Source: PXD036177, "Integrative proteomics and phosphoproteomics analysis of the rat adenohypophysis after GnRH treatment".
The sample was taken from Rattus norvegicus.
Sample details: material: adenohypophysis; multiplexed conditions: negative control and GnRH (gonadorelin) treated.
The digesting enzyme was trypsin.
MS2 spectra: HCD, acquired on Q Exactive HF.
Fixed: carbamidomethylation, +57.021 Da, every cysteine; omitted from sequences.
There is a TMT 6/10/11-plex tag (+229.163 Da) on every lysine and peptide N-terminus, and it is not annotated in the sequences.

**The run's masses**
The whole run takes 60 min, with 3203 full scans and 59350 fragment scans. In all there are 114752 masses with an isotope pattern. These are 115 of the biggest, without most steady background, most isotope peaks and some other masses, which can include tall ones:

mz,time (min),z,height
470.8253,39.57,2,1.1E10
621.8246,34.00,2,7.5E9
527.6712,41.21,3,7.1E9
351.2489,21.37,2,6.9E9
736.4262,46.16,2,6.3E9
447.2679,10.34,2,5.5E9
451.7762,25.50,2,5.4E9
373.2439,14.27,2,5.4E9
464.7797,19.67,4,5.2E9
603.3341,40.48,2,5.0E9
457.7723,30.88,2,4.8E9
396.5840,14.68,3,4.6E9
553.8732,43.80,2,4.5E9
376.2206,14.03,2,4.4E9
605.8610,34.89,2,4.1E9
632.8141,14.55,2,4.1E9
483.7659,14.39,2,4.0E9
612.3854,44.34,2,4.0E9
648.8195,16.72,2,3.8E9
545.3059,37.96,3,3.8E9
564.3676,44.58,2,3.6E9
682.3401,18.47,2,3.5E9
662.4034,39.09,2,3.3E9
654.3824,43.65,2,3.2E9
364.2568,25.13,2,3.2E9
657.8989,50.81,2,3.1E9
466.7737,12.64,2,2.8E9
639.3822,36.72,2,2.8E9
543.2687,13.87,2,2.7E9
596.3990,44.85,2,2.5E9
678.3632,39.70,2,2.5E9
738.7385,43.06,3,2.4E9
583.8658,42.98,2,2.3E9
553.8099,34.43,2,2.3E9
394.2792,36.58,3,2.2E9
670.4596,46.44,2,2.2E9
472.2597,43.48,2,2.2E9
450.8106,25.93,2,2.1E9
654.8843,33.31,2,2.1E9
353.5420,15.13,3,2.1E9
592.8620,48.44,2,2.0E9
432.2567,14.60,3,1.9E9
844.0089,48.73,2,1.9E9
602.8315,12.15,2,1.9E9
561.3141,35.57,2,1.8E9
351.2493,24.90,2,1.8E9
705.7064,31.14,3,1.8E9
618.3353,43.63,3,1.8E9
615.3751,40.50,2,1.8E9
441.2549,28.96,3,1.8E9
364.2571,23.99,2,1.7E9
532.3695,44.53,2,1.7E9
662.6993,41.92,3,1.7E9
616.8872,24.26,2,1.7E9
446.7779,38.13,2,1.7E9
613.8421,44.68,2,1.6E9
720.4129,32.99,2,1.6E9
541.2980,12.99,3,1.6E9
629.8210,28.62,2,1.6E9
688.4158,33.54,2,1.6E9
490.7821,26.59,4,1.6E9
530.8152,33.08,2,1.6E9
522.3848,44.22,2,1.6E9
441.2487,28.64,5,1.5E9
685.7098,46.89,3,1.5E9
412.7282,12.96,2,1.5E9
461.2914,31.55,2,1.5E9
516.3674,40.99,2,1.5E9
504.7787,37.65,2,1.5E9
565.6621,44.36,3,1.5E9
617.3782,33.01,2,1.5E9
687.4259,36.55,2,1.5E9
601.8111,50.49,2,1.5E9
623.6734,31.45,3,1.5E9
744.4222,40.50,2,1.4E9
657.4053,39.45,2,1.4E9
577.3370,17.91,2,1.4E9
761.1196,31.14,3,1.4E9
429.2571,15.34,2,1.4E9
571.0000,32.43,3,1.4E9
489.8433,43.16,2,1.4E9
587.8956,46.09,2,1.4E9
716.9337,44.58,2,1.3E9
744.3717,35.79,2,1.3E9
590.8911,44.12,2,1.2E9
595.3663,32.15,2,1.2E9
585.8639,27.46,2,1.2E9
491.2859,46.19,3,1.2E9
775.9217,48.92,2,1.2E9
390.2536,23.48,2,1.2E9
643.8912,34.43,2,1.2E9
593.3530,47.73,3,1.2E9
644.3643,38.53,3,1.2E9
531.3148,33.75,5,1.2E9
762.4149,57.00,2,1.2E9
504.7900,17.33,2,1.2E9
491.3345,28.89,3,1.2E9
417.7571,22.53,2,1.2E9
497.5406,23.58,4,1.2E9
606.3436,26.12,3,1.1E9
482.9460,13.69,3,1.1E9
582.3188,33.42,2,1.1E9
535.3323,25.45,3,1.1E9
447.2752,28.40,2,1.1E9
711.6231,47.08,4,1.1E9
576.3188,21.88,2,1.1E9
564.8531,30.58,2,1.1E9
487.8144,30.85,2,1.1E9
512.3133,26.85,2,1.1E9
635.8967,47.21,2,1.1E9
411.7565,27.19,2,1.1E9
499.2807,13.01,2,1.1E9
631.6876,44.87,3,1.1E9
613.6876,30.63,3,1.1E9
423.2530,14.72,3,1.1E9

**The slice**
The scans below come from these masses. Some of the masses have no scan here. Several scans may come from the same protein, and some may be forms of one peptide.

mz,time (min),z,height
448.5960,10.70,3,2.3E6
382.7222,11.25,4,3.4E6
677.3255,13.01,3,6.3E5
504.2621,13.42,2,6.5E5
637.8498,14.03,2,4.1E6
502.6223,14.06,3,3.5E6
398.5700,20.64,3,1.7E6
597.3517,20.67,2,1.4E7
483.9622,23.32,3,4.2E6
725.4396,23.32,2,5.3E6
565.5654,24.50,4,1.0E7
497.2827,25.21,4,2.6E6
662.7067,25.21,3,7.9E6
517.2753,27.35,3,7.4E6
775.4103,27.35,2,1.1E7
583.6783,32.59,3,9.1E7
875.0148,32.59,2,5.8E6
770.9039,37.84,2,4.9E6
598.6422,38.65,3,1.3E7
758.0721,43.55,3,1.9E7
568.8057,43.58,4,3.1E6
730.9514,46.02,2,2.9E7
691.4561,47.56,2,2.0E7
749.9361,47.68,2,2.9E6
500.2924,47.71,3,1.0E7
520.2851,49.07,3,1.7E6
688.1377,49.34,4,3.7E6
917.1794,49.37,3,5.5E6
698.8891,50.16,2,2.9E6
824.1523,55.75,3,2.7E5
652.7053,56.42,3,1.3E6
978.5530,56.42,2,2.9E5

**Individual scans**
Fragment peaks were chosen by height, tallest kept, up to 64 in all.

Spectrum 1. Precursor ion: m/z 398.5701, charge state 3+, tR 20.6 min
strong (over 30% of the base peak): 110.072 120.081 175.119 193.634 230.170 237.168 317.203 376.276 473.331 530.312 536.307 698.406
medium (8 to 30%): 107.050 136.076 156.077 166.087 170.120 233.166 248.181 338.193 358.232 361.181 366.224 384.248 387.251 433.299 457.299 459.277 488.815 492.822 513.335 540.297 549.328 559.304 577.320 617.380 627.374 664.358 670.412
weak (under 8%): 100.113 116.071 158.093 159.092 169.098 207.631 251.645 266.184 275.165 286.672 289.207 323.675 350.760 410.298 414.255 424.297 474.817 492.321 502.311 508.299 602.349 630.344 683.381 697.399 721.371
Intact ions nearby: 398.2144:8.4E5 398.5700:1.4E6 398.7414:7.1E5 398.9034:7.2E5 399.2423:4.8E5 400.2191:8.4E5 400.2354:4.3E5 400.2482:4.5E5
Match: SPYSGPK (99%)
Protein: RNA-binding protein 39 (Rbm39, Q5BJP4)
Labelled peaks: 376.276 -> y1, 473.331 -> y2, 237.168 -> y2++, 617.380 -> y4, 317.203 -> b1, 414.255 -> b2, 577.320 -> b3, 664.358 -> b4, 721.371 -> b5, 559.304 -> b3-H2O, 289.207 -> a1, 549.328 -> a3, 136.076 -> imm. Y, 230.170 -> intact tag

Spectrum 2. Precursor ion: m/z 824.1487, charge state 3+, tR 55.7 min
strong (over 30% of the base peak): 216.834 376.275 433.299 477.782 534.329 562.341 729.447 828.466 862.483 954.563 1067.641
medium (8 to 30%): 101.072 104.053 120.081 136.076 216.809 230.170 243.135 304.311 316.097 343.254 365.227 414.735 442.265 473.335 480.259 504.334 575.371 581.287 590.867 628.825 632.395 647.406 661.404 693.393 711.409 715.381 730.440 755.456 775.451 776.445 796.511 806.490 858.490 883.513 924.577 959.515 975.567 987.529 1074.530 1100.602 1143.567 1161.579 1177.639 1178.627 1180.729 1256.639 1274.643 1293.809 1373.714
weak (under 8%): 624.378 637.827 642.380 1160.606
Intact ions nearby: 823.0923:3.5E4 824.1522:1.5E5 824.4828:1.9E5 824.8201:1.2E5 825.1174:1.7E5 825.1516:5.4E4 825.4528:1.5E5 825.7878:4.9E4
Match: LQNGLQALLISDLSNVEGK (99%)
Protein: Nardilysin (Nrdc, P47245)
Labelled peaks: 376.275 -> y1, 433.299 -> y2, 562.341 -> y3, 661.404 -> y4, 775.451 -> y5, 862.483 -> y6, 975.567 -> y7, 1177.639 -> y9, 858.490 -> y14++, 343.254 -> b1, 642.380 -> b4, 755.456 -> b5, 883.513 -> b6, 954.563 -> b7, 1067.641 -> b8, 1180.729 -> b9, 1293.809 -> b10, 1160.606 -> y9-NH3, 693.393 -> y11-H2O++, 624.378 -> b4-H2O, 101.072 -> imm. Q, 230.170 -> intact tag
Looks chimeric with: DLQEIMDSLVLEEPGAAGK [z=3] - 504.334 -> y3, 575.371 -> y4, 632.395 -> y5, 715.381 -> b4, 729.447 -> y6, 828.466 -> b5, 987.529 -> y8, 1074.530 -> b7, 1274.643 -> b9, 1373.714 -> b10

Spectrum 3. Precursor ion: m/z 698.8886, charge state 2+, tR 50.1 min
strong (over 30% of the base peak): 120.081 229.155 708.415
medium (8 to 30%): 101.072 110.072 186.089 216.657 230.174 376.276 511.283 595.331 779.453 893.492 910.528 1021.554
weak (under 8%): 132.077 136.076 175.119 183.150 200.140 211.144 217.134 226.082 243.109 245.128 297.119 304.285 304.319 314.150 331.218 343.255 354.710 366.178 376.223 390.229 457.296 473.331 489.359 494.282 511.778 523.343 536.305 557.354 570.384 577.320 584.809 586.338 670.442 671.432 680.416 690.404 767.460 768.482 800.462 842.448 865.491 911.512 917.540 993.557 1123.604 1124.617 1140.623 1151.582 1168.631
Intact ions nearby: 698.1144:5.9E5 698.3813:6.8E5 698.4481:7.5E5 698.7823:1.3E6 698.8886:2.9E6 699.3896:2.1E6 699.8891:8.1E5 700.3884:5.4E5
Match: TYTIANQFPL (99%)
Protein: Phenylalanine--tRNA ligase beta subunit (Farsb, Q68FT7)
Labelled peaks: 229.155 -> y2, 376.223 -> y3, 331.218 -> b1, 494.282 -> b2, 595.331 -> b3, 708.415 -> b4, 779.453 -> b5, 893.492 -> b6, 1021.554 -> b7, 1168.631 -> b8, 211.144 -> y2-H2O, 577.320 -> b3-H2O, 690.404 -> b4-H2O, 680.416 -> a4, 993.557 -> a7, 1140.623 -> a8, 186.089 -> int. AN, 217.134 -> int. FP-CO, 243.109 -> int. NQ, 245.128 -> int. FP, 101.072 -> imm. Q, 120.081 -> imm. F, 136.076 -> imm. Y

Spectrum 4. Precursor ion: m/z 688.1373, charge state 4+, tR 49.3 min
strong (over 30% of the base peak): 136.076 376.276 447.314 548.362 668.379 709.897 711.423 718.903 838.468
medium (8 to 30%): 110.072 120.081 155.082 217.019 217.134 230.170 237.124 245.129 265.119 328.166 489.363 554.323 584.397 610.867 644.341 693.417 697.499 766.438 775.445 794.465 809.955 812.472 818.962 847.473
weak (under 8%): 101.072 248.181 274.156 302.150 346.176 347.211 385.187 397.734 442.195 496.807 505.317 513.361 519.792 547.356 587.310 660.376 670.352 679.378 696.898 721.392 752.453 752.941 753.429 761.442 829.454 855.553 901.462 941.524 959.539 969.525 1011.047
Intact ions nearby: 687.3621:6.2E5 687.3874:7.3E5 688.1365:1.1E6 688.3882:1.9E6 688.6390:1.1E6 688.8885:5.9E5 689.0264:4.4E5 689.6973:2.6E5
Match: ALVAIGTHDLDTLSGPFTYTAK (99%)
Protein: Phenylalanine--tRNA ligase beta subunit (Farsb, Q68FT7)
Labelled peaks: 376.276 -> y1, 447.314 -> y2, 548.362 -> y3, 711.423 -> y4, 812.472 -> y5, 959.539 -> y6, 513.361 -> b3, 584.397 -> b4, 855.553 -> b7, 496.807 -> b8++, 554.323 -> b9++, 610.867 -> b10++, 668.379 -> b11++, 718.903 -> b12++, 775.445 -> b13++, 818.962 -> b14++, 847.473 -> b15++, 969.525 -> b17++, 693.417 -> y4-H2O, 347.211 -> y4-H2O++, 794.465 -> y5-H2O, 397.734 -> y5-H2O++, 941.524 -> y6-H2O, 519.792 -> y7-H2O++, 709.897 -> b12-H2O++, 766.438 -> b13-H2O++, 809.955 -> b14-H2O++, 838.468 -> b15-H2O++, 1011.047 -> b18-H2O++, 155.082 -> int. GP, 217.134 -> int. PF-CO, 237.124 -> int. TY-CO, 245.129 -> int. PF, 265.119 -> int. TY, 302.150 -> int. GPF, 328.166 -> int. PFT-H2O, 346.176 -> int. PFT, 110.072 -> imm. H, 120.081 -> imm. F, 136.076 -> imm. Y, 230.170 -> intact tag

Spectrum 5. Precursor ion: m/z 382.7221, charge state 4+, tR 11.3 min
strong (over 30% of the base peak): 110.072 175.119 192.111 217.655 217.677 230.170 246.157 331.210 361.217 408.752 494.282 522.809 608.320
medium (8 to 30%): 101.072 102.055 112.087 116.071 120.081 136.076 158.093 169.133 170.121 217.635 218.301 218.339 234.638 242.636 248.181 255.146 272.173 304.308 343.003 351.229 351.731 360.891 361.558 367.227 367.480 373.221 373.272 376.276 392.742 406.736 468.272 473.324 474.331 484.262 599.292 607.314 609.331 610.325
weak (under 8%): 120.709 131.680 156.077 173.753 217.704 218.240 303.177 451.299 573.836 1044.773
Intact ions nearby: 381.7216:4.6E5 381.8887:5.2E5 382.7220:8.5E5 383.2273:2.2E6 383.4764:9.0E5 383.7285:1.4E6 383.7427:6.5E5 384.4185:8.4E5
Match: KN(+0.98)NIDTHAR (80%); alternatively KNN(+0.98)IDTHAR (20%)
The peaks do not settle the modification site.
Protein: Nardilysin (Nrdc, P47245)
Labelled peaks (top candidate): 175.119 -> y1, 246.157 -> y2, 192.111 -> y3++, 484.262 -> y4, 242.636 -> y4++, 599.292 -> y5, 351.731 -> b2++, 408.752 -> b3++, 522.809 -> b5++, 158.093 -> y1-NH3, 110.072 -> imm. H, 112.087 -> imm. R-NH3, 230.170 -> intact tag

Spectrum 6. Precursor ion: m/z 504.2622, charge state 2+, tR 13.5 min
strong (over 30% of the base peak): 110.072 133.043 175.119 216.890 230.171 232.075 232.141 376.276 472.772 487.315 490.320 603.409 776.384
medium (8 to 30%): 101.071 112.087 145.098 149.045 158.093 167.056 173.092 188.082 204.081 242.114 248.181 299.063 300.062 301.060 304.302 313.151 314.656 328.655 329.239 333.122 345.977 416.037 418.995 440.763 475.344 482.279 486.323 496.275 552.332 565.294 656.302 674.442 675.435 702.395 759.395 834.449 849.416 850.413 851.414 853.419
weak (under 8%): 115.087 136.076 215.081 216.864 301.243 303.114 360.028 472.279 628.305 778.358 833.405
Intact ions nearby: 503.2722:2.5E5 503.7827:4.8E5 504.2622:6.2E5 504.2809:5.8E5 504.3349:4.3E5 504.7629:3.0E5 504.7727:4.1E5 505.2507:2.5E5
Match: unassigned

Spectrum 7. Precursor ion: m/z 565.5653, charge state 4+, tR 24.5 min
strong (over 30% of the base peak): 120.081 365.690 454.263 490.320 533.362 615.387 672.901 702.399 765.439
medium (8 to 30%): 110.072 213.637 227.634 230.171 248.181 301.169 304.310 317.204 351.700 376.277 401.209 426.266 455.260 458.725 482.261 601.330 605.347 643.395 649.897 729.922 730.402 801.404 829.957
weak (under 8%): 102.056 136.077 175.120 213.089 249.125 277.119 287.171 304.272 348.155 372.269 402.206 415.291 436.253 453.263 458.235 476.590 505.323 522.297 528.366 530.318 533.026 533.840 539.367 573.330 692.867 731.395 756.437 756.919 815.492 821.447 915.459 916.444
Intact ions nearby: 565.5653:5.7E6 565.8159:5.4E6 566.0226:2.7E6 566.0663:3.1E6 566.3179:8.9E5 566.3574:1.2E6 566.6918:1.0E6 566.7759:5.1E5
Match: SHFEANN(+0.98)GKLPDNK (90%); alternatively SHFEAN(+0.98)NGKLPDNK (5%)
The peaks do not settle the modification site.
Protein: Leucine--tRNA ligase, cytoplasmic (Lars1, Q5PPJ6)
Labelled peaks (top candidate): 376.277 -> y1, 490.320 -> y2, 605.347 -> y3, 702.399 -> y4, 351.700 -> y4++, 815.492 -> y5, 615.387 -> y7++, 672.901 -> y8++, 729.922 -> y9++, 765.439 -> y10++, 829.957 -> y11++, 317.204 -> b1, 454.263 -> b2, 227.634 -> b2++, 601.330 -> b3, 301.169 -> b3++, 365.690 -> b4++, 801.404 -> b5, 401.209 -> b5++, 915.459 -> b6, 458.235 -> b6++, 482.261 -> b9+++, 756.437 -> y10-H2O++, 756.919 -> y10-NH3++, 821.447 -> y11-NH3++, 436.253 -> b2-H2O, 426.266 -> a2, 573.330 -> a3, 213.089 -> int. PD, 249.125 -> int. FE-CO, 277.119 -> int. FE, 348.155 -> int. FEA, 415.291 -> int. GK, 530.318 -> int. N(+0.98)GK, 643.395 -> int. N(+0.98)GKL, 102.056 -> imm. E, 110.072 -> imm. H, 120.081 -> imm. F, 230.171 -> intact tag

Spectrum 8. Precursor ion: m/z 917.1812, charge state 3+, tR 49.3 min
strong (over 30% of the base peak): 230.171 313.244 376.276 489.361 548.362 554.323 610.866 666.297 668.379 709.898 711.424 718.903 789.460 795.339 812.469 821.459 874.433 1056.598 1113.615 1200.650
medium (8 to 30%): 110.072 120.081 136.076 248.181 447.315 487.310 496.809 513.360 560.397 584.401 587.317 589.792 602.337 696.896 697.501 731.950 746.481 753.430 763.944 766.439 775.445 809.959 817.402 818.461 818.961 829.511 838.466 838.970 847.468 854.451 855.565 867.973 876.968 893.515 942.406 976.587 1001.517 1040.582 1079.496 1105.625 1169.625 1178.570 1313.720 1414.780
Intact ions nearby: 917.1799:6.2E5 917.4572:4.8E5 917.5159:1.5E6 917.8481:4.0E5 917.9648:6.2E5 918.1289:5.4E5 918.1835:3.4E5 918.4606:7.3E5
Same neutral mass as scan 4, at another charge and at about the same time. The peaks in common include scan 4's b13++, b14++, b15++, y1, y2, y3, y4 and y5.
Match: ALVAIGTHDLDTLSGPFTYTAK (99%)
Protein: Phenylalanine--tRNA ligase beta subunit (Farsb, Q68FT7)
Labelled peaks: 376.276 -> y1, 447.315 -> y2, 548.362 -> y3, 711.424 -> y4, 812.469 -> y5, 1056.598 -> y7, 1113.615 -> y8, 1200.650 -> y9, 1414.780 -> y11, 513.360 -> b3, 584.401 -> b4, 496.809 -> b8++, 554.323 -> b9++, 610.866 -> b10++, 668.379 -> b11++, 718.903 -> b12++, 775.445 -> b13++, 818.961 -> b14++, 847.468 -> b15++, 709.898 -> b12-H2O++, 766.439 -> b13-H2O++, 809.959 -> b14-H2O++, 838.466 -> b15-H2O++, 110.072 -> imm. H, 120.081 -> imm. F, 136.076 -> imm. Y, 230.171 -> intact tag, 838.970 -> b15-H2O++ isotope

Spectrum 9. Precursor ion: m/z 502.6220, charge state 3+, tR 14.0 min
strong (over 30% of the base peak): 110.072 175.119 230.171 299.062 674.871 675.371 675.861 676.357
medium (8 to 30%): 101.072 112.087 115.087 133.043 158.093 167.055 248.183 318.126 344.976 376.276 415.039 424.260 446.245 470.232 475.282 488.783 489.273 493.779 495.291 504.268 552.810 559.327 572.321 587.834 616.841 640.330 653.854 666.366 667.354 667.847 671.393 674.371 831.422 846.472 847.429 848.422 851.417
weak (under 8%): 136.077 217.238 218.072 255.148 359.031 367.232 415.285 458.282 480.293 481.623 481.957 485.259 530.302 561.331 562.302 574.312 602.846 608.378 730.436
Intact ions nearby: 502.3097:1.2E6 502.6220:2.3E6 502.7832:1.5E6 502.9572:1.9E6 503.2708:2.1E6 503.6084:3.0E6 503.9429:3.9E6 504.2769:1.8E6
Match: KMEEQQVR (98%)
Protein: Structural maintenance of chromosomes protein 6 (Smc6, D4AB26)
Labelled peaks: 175.119 -> y1, 530.302 -> y4, 424.260 -> b3++, 488.783 -> b4++, 552.810 -> b5++, 616.841 -> b6++, 158.093 -> y1-NH3, 101.072 -> imm. Q, 112.087 -> imm. R-NH3, 230.171 -> intact tag

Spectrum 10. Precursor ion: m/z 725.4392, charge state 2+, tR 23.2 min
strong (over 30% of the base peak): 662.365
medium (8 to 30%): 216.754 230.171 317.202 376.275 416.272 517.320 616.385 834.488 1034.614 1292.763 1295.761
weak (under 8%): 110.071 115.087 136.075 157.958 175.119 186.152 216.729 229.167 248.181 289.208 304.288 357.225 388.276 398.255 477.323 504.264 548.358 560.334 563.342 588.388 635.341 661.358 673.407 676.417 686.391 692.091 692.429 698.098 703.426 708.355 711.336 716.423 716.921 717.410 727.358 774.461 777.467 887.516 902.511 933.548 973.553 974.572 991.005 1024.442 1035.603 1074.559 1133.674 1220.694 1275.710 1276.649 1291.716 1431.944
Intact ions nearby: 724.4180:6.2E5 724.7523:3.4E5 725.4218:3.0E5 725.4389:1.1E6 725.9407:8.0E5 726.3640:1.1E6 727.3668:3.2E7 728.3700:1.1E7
Match: SVTVGTQATK (99%)
Protein: Nardilysin (Nrdc, P47245)
Labelled peaks: 376.275 -> y1, 477.323 -> y2, 548.358 -> y3, 676.417 -> y4, 777.467 -> y5, 834.488 -> y6, 933.548 -> y7, 1034.614 -> y8, 1133.674 -> y9, 317.202 -> b1, 416.272 -> b2, 517.320 -> b3, 616.385 -> b4, 673.407 -> b5, 774.461 -> b6, 902.511 -> b7, 973.553 -> b8, 398.255 -> b2-H2O, 289.208 -> a1, 388.276 -> a2, 588.388 -> a4, 716.423 -> precursor-H2O++, 716.921 -> precursor-NH3++, 230.171 -> intact tag

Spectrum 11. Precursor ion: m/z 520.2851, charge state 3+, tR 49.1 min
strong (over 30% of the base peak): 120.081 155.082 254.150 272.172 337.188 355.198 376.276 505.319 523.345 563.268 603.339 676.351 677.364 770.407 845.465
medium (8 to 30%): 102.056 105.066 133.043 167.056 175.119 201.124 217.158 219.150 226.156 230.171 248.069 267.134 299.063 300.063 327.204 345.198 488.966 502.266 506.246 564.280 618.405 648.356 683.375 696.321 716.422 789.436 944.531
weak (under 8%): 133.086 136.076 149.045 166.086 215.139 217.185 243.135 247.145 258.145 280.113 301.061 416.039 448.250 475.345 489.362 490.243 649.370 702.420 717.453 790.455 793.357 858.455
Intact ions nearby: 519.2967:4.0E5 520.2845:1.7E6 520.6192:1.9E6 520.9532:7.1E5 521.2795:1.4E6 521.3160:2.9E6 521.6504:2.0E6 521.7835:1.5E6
Match: EM(+15.99)VASLFCK (70%); alternatively EM(+15.99)VALSFCK (20%)
These differ by one swap of neighbours.
Protein: Ryanodine receptor 3 (Ryr3, A0ABK0LPH6), if the peptide is right
Labelled peaks (top candidate): 376.276 -> y1, 683.375 -> y3, 506.246 -> b2, 676.351 -> b4, 858.455 -> b6-H2O, 648.356 -> a4, 102.056 -> imm. E, 120.081 -> imm. F, 133.043 -> imm. C(cam), 230.171 -> intact tag

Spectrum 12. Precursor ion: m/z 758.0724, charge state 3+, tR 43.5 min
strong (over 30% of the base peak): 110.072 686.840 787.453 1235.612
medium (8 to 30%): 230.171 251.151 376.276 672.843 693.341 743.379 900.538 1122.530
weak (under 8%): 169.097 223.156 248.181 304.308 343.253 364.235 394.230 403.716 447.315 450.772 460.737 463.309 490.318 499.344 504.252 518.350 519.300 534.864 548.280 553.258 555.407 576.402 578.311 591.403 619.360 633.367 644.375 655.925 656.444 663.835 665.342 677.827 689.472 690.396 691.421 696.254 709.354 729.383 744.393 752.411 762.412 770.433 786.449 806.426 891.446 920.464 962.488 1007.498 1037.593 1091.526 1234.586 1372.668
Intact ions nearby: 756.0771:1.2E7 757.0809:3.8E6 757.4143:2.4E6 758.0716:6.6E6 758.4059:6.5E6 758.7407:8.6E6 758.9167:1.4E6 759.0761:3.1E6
Match: SNFDLNSDLHLPAENK (99%)
Protein: Nardilysin (Nrdc, P47245)
Labelled peaks: 376.276 -> y1, 490.318 -> y2, 619.360 -> y3, 690.396 -> y4, 787.453 -> y5, 394.230 -> y5++, 900.538 -> y6, 450.772 -> y6++, 1037.593 -> y7, 519.300 -> y7++, 578.311 -> b3, 693.341 -> b4, 806.426 -> b5, 920.464 -> b6, 1007.498 -> b7, 1122.530 -> b8, 1235.612 -> b9, 1372.668 -> b10, 686.840 -> b10++, 743.379 -> b11++, 770.433 -> y5-NH3, 677.827 -> b10-H2O++, 665.342 -> a4, 169.097 -> int. PA, 223.156 -> int. LH-CO, 251.151 -> int. LH, 364.235 -> int. LHL, 110.072 -> imm. H, 230.171 -> intact tag

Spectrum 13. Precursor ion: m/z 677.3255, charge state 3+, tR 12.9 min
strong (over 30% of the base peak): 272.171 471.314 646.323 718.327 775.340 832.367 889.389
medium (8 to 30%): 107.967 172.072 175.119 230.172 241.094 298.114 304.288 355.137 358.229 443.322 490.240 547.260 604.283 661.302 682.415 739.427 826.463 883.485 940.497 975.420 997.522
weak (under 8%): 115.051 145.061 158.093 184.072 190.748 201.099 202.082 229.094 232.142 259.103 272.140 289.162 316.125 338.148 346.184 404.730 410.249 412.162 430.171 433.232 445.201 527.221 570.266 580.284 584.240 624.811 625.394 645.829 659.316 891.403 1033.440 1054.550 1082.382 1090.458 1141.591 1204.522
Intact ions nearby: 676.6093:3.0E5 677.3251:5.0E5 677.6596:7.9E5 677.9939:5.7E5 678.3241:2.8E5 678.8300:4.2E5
Match: QIPGGGSGGGGSGGGGGGGGSGGGR (99%)
Protein: Signal recognition particle subunit SRP68 (Srp68, A0A8I6G2B2)
Labelled peaks: 175.119 -> y1, 232.142 -> y2, 289.162 -> y3, 346.184 -> y4, 490.240 -> y6, 547.260 -> y7, 604.283 -> y8, 661.302 -> y9, 718.327 -> y10, 775.340 -> y11, 832.367 -> y12, 889.389 -> y13, 445.201 -> y13++, 1033.440 -> y15, 1090.458 -> y16, 1204.522 -> y18, 358.229 -> b1, 471.314 -> b2, 625.394 -> b4, 682.415 -> b5, 739.427 -> b6, 826.463 -> b7, 883.485 -> b8, 940.497 -> b9, 997.522 -> b10, 1054.550 -> b11, 1141.591 -> b12, 158.093 -> y1-NH3, 272.140 -> y3-NH3, 443.322 -> a2, 115.051 -> int. GG, 145.061 -> int. GS, 172.072 -> int. GGG, 184.072 -> int. GGS-H2O, 202.082 -> int. GGS, 229.094 -> int. GGGG, 259.103 -> int. GGGS, 230.172 -> intact tag

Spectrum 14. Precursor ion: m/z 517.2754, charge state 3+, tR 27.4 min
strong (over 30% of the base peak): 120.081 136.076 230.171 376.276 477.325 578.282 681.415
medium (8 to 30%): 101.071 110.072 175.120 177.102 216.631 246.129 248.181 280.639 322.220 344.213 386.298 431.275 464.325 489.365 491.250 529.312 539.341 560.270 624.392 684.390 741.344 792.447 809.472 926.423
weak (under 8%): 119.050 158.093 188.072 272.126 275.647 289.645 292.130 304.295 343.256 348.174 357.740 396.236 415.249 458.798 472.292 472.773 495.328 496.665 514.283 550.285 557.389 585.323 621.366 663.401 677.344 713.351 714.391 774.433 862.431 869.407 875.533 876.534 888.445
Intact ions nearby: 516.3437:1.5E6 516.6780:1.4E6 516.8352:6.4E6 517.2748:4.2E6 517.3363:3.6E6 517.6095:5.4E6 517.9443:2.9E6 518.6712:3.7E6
Match: NM(+15.99)SYQGFTK (99%)
Protein: Leucine--tRNA ligase, cytoplasmic (Lars1, Q5PPJ6)
Labelled peaks: 376.276 -> y1, 477.325 -> y2, 624.392 -> y3, 681.415 -> y4, 809.472 -> y5, 344.213 -> b1, 491.250 -> b2, 578.282 -> b3, 741.344 -> b4, 869.407 -> b5, 926.423 -> b6, 663.401 -> y4-H2O, 792.447 -> y5-NH3, 396.236 -> y5-H2O++, 514.283 -> b3-CH4SO, 560.270 -> b3-H2O, 677.344 -> b4-CH4SO, 862.431 -> b6-CH4SO, 550.285 -> a3, 713.351 -> a4, 292.130 -> int. YQ, 101.071 -> imm. Q, 120.081 -> imm. F, 136.076 -> imm. Y, 230.171 -> intact tag

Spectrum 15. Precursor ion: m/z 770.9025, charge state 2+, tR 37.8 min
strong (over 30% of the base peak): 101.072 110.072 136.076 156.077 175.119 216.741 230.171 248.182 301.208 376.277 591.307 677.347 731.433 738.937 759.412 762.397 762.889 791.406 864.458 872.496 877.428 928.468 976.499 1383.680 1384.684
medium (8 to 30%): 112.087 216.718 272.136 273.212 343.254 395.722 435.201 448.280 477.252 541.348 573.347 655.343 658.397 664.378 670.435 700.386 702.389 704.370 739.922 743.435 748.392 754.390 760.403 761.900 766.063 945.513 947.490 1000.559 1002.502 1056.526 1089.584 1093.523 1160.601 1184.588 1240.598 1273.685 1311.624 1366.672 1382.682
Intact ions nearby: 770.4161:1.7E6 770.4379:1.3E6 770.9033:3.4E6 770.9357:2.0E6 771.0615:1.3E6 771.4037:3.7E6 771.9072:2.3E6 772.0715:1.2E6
Match: AFNDAEVLYNR (99%)
Protein: Structural maintenance of chromosomes protein 6 (Smc6, D4AB26)
Labelled peaks: 175.119 -> y1, 664.378 -> y5, 864.458 -> y7, 1093.523 -> y9, 1240.598 -> y10, 301.208 -> b1, 448.280 -> b2, 677.347 -> b4, 748.392 -> b5, 877.428 -> b6, 976.499 -> b7, 1089.584 -> b8, 1366.672 -> b10, 272.136 -> y2-NH3, 435.201 -> y3-NH3, 273.212 -> a1, 761.900 -> precursor-H2O++, 762.397 -> precursor-NH3++, 112.087 -> imm. R-NH3, 136.076 -> imm. Y, 230.171 -> intact tag

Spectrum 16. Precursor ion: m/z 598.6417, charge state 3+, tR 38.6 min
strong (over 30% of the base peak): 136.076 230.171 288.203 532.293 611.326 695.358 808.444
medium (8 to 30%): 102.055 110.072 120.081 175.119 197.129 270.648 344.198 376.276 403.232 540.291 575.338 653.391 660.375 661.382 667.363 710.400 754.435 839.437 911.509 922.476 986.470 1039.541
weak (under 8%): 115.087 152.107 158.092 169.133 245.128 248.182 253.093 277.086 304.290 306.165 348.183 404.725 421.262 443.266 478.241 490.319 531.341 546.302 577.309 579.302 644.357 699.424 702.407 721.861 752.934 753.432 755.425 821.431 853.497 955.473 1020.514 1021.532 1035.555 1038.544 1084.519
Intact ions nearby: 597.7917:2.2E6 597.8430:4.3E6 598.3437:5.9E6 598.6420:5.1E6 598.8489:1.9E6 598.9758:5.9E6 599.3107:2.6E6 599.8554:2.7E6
Match: SSQYLM(+15.99)EVAHDLR (99%)
Protein: Leucine--tRNA ligase, cytoplasmic (Lars1, Q5PPJ6)
Labelled peaks: 175.119 -> y1, 288.203 -> y2, 403.232 -> y3, 540.291 -> y4, 270.648 -> y4++, 611.326 -> y5, 306.165 -> y5++, 710.400 -> y6, 839.437 -> y7, 986.470 -> y8, 532.293 -> b3, 695.358 -> b4, 808.444 -> b5, 955.473 -> b6, 1084.519 -> b7, 158.092 -> y1-NH3, 821.431 -> y7-H2O, 922.476 -> y8-CH4SO, 1035.555 -> y9-CH4SO, 1020.514 -> b7-CH4SO, 667.363 -> a4, 577.309 -> precursor-CH4SO+++, 253.093 -> int. HD, 277.086 -> int. M(+15.99)E, 102.055 -> imm. E, 110.072 -> imm. H, 136.076 -> imm. Y, 230.171 -> intact tag

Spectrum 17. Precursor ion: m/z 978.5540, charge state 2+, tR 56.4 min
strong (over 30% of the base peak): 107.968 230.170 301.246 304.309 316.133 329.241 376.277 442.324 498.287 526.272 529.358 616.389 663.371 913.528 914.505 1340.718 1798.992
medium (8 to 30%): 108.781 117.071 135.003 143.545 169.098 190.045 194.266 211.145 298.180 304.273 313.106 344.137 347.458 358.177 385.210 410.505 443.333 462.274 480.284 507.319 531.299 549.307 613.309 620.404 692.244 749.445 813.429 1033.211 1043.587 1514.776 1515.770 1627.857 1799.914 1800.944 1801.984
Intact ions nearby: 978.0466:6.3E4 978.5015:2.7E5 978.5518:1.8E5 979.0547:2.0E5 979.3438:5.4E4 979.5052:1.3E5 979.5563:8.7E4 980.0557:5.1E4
Match: VLSSPAEFFELMK (99%)
Protein: CDP-diacylglycerol--glycerol-3-phosphate 3-phosphatidyltransferase (Pgs1, A6HL41)
Labelled peaks: 376.277 -> y1, 507.319 -> y2, 620.404 -> y3, 749.445 -> y4, 1043.587 -> y6, 1340.718 -> y9, 1514.776 -> y11, 1627.857 -> y12, 329.241 -> b1, 442.324 -> b2, 529.358 -> b3, 616.389 -> b4, 913.528 -> b7, 301.246 -> a1, 385.210 -> int. LSSP, 230.170 -> intact tag, 1515.770 -> y11 isotope

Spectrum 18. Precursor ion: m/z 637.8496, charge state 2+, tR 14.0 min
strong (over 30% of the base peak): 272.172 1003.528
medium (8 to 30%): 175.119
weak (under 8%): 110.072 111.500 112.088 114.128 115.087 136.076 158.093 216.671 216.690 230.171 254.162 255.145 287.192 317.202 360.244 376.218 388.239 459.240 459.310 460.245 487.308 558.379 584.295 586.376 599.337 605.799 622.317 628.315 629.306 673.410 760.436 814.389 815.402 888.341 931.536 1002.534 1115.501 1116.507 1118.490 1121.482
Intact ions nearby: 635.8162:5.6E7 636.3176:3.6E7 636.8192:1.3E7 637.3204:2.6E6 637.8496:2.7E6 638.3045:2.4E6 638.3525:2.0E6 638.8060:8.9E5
Match: GTVVSSQDPR (95%)
Protein: 28S rRNA (uridine-N(3))-methyltransferase (Spout1, A0A8I5ZVR0)
Labelled peaks: 175.119 -> y1, 272.172 -> y2, 287.192 -> b1, 388.239 -> b2, 487.308 -> b3, 586.376 -> b4, 673.410 -> b5, 760.436 -> b6, 1003.528 -> b8, 158.093 -> y1-NH3, 254.162 -> y2-H2O, 255.145 -> y2-NH3, 360.244 -> a2, 459.310 -> a3, 558.379 -> a4, 112.088 -> imm. R-NH3, 230.171 -> intact tag

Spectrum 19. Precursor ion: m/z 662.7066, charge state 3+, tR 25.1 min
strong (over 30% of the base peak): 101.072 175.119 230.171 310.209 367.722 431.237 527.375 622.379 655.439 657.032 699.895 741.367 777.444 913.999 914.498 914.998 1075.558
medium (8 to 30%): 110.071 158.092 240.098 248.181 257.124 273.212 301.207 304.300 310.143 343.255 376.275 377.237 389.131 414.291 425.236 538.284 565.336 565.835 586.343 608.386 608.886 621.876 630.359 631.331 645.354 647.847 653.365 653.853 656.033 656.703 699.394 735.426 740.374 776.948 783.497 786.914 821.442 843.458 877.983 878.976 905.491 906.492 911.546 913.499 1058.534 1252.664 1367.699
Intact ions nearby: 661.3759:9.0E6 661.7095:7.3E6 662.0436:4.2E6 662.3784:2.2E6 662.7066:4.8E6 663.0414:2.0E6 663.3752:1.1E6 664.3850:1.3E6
Match: ALLQQQPEDDSKR (99%)
Protein: Signal recognition particle subunit SRP68 (Srp68, A0A8I6G2B2)
Labelled peaks: 175.119 -> y1, 310.209 -> y3++, 367.722 -> y4++, 425.236 -> y5++, 1075.558 -> y7, 538.284 -> y7++, 786.914 -> y11++, 843.458 -> y12++, 301.207 -> b1, 414.291 -> b2, 527.375 -> b3, 655.439 -> b4, 783.497 -> b5, 911.546 -> b6, 1252.664 -> b9, 1367.699 -> b10, 906.492 -> b12++, 158.092 -> y1-NH3, 1058.534 -> y7-NH3, 273.212 -> a1, 656.703 -> precursor-H2O+++, 657.032 -> precursor-NH3+++, 101.072 -> imm. Q, 230.171 -> intact tag

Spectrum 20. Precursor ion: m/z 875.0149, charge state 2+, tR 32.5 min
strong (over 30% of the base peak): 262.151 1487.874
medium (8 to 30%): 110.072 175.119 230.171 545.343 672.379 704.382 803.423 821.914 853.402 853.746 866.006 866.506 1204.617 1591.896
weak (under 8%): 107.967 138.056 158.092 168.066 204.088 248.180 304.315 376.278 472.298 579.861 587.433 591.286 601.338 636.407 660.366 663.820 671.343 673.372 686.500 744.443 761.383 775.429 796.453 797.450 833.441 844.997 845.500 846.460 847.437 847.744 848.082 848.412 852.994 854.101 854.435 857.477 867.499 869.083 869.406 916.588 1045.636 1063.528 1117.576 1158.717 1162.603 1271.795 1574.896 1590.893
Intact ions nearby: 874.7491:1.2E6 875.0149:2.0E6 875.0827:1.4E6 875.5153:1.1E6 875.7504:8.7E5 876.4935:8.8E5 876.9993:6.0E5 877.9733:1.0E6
Match: KVTEELLTDSR (99%)
Protein: Signal recognition particle subunit SRP68 (Srp68, A0A8I6G2B2)
Labelled peaks: 175.119 -> y1, 262.151 -> y2, 833.441 -> y7, 1063.528 -> y9, 1162.603 -> y10, 587.433 -> b1, 686.500 -> b2, 916.588 -> b4, 1045.636 -> b5, 1158.717 -> b6, 579.861 -> b6++, 1271.795 -> b7, 636.407 -> b7++, 1487.874 -> b9, 744.443 -> b9++, 1574.896 -> b10, 158.092 -> y1-NH3, 866.006 -> precursor-H2O++, 866.506 -> precursor-NH3++, 230.171 -> intact tag

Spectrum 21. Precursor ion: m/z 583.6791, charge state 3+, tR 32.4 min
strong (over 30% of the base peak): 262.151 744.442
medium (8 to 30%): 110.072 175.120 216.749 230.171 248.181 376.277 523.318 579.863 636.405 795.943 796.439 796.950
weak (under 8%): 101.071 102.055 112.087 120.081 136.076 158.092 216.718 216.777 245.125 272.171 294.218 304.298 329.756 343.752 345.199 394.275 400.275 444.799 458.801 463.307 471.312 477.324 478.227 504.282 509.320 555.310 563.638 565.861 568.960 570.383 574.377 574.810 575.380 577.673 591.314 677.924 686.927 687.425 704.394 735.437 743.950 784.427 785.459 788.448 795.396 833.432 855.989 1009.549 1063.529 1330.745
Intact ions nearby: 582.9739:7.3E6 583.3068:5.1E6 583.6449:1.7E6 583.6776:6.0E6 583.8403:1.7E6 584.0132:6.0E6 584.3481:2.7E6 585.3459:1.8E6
The same neutral mass as scan 20, at another charge and at about the same time. The peaks in common include that scan's b6++, b7++, b9++, y1, y2, y7 and y9.
Match: KVTEELLTDSR (99%)
Protein: Signal recognition particle subunit SRP68 (Srp68, A0A8I6G2B2)
Labelled peaks: 175.120 -> y1, 262.151 -> y2, 478.227 -> y4, 591.314 -> y5, 704.394 -> y6, 833.432 -> y7, 1063.529 -> y9, 294.218 -> b1++, 343.752 -> b2++, 394.275 -> b3++, 458.801 -> b4++, 523.318 -> b5++, 579.863 -> b6++, 636.405 -> b7++, 686.927 -> b8++, 744.442 -> b9++, 158.092 -> y1-NH3, 245.125 -> y2-NH3, 677.924 -> b8-H2O++, 735.437 -> b9-H2O++, 577.673 -> precursor-H2O+++, 102.055 -> imm. E, 112.087 -> imm. R-NH3, 230.171 -> intact tag, 687.425 -> b8++ isotope

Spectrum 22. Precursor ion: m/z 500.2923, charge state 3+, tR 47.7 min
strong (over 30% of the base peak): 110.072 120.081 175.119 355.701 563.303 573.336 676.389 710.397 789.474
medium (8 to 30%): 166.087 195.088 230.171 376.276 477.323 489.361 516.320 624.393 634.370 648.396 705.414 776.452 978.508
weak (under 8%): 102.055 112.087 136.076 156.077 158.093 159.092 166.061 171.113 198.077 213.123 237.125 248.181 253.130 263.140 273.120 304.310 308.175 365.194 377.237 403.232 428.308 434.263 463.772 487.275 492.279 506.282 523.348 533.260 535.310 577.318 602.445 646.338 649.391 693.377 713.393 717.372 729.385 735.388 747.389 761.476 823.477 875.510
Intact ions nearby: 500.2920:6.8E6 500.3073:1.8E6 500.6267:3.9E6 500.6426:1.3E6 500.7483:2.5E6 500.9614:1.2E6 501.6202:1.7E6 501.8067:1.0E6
Match: GFEIIHGLLDR (99%)
Protein: Phenylalanine--tRNA ligase beta subunit (Farsb, Q68FT7)
Labelled peaks: 175.119 -> y1, 403.232 -> y3, 516.320 -> y4, 573.336 -> y5, 710.397 -> y6, 355.701 -> y6++, 823.477 -> y7, 434.263 -> b2, 563.303 -> b3, 676.389 -> b4, 789.474 -> b5, 463.772 -> b6++, 492.279 -> b7++, 158.093 -> y1-NH3, 273.120 -> y2-NH3, 693.377 -> y6-NH3, 535.310 -> a3, 648.396 -> a4, 761.476 -> a5, 171.113 -> int. GL, 195.088 -> int. HG, 308.175 -> int. IHG, 102.055 -> imm. E, 110.072 -> imm. H, 112.087 -> imm. R-NH3, 120.081 -> imm. F, 230.171 -> intact tag

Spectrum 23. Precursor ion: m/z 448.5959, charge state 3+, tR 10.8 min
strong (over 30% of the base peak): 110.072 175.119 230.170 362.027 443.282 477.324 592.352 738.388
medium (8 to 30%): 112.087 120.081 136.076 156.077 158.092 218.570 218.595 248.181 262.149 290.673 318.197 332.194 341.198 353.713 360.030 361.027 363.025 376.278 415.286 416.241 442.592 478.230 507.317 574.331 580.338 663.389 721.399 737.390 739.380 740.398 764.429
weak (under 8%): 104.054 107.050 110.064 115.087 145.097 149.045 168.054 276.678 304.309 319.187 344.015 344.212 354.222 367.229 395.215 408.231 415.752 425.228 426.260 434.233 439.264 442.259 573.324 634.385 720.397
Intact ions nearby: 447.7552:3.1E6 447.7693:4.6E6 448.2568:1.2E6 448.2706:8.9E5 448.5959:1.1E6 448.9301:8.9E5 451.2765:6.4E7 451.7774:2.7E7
Match: GGVHTADTK (99%)
Protein: RNA 3'-terminal phosphate cyclase (Rtca, A0A8I6AF49)
Labelled peaks: 376.278 -> y1, 477.324 -> y2, 592.352 -> y3, 663.389 -> y4, 332.194 -> y4++, 764.429 -> y5, 344.212 -> b2, 443.282 -> b3, 580.338 -> b4, 290.673 -> b4++, 341.198 -> b5++, 434.233 -> b7++, 574.331 -> y3-H2O, 425.228 -> b7-H2O++, 415.286 -> a3, 442.592 -> precursor-H2O+++, 110.072 -> imm. H, 230.170 -> intact tag

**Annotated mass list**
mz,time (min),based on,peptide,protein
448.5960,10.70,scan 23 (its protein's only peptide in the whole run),GGVHTADTK,Rtca (rests on one peptide)
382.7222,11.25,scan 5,KN(+0.98)NIDTHAR (site uncertain),Nrdc
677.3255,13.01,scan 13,QIPGGGSGGGGSGGGGGGGGSGGGR,Srp68
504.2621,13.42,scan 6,no label,-
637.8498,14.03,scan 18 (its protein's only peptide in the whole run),GTVVSSQDPR,Spout1 (rests on one peptide)
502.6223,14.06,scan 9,KMEEQQVR,Smc6
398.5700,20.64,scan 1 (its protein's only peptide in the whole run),SPYSGPK,Rbm39 (rests on one peptide)
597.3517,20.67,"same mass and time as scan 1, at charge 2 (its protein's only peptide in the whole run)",SPYSGPK,Rbm39 (rests on one peptide)
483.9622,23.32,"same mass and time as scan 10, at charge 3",SVTVGTQATK,Nrdc
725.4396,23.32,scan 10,SVTVGTQATK,Nrdc
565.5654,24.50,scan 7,SHFEANN(+0.98)GKLPDNK (site uncertain),Lars1
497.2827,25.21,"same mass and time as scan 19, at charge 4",ALLQQQPEDDSKR,Srp68
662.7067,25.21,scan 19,ALLQQQPEDDSKR,Srp68
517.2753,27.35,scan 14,NM(+15.99)SYQGFTK,Lars1
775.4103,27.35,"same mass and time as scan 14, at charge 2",NM(+15.99)SYQGFTK,Lars1
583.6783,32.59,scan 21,KVTEELLTDSR,Srp68
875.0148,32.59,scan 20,KVTEELLTDSR,Srp68
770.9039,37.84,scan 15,AFNDAEVLYNR,Smc6
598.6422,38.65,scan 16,SSQYLM(+15.99)EVAHDLR,Lars1
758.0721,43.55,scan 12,SNFDLNSDLHLPAENK,Nrdc
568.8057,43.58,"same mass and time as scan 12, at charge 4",SNFDLNSDLHLPAENK,Nrdc
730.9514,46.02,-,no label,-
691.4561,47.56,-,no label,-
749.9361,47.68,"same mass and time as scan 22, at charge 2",GFEIIHGLLDR,Farsb
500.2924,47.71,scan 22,GFEIIHGLLDR,Farsb
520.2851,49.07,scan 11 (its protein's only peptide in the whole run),EM(+15.99)VASLFCK (uncertain),"Ryr3, if the peptide is right (rests on one peptide)"
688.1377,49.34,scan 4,ALVAIGTHDLDTLSGPFTYTAK,Farsb
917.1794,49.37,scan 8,ALVAIGTHDLDTLSGPFTYTAK,Farsb
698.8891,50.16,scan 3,TYTIANQFPL,Farsb
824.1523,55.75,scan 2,LQNGLQALLISDLSNVEGK,Nrdc
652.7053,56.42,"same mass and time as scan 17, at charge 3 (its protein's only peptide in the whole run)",VLSSPAEFFELMK,Pgs1 (rests on one peptide)
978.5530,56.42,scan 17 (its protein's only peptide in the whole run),VLSSPAEFFELMK,Pgs1 (rests on one peptide)

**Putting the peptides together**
- Scans 2, 5, 10 and 12: 4 peptides of Nardilysin (Nrdc, P47245). These scans cover residues 115-133, 368-376, 657-672 and 987-996 of its 1161 residues.
- Scans 3, 4, 8 and 22: 3 peptides of Phenylalanine--tRNA ligase beta subunit (Farsb, Q68FT7). These scans cover residues 155-176, 384-393 and 507-517 of its 589 residues.
- Scans 7, 14 and 16: 3 peptides of Leucine--tRNA ligase, cytoplasmic (Lars1, Q5PPJ6). These scans cover residues 335-343, 900-912 and 959-972 of its 1178 residues.
- Scans 9 and 15: 2 peptides of Structural maintenance of chromosomes protein 6 (Smc6, D4AB26). These scans cover residues 316-323 and 365-375 of its 1097 residues.
- Scans 13, 19, 20 and 21: 3 peptides of Signal recognition particle subunit SRP68 (Srp68, A0A8I6G2B2). These scans cover residues 74-98, 179-189 and 472-484 of its 693 residues.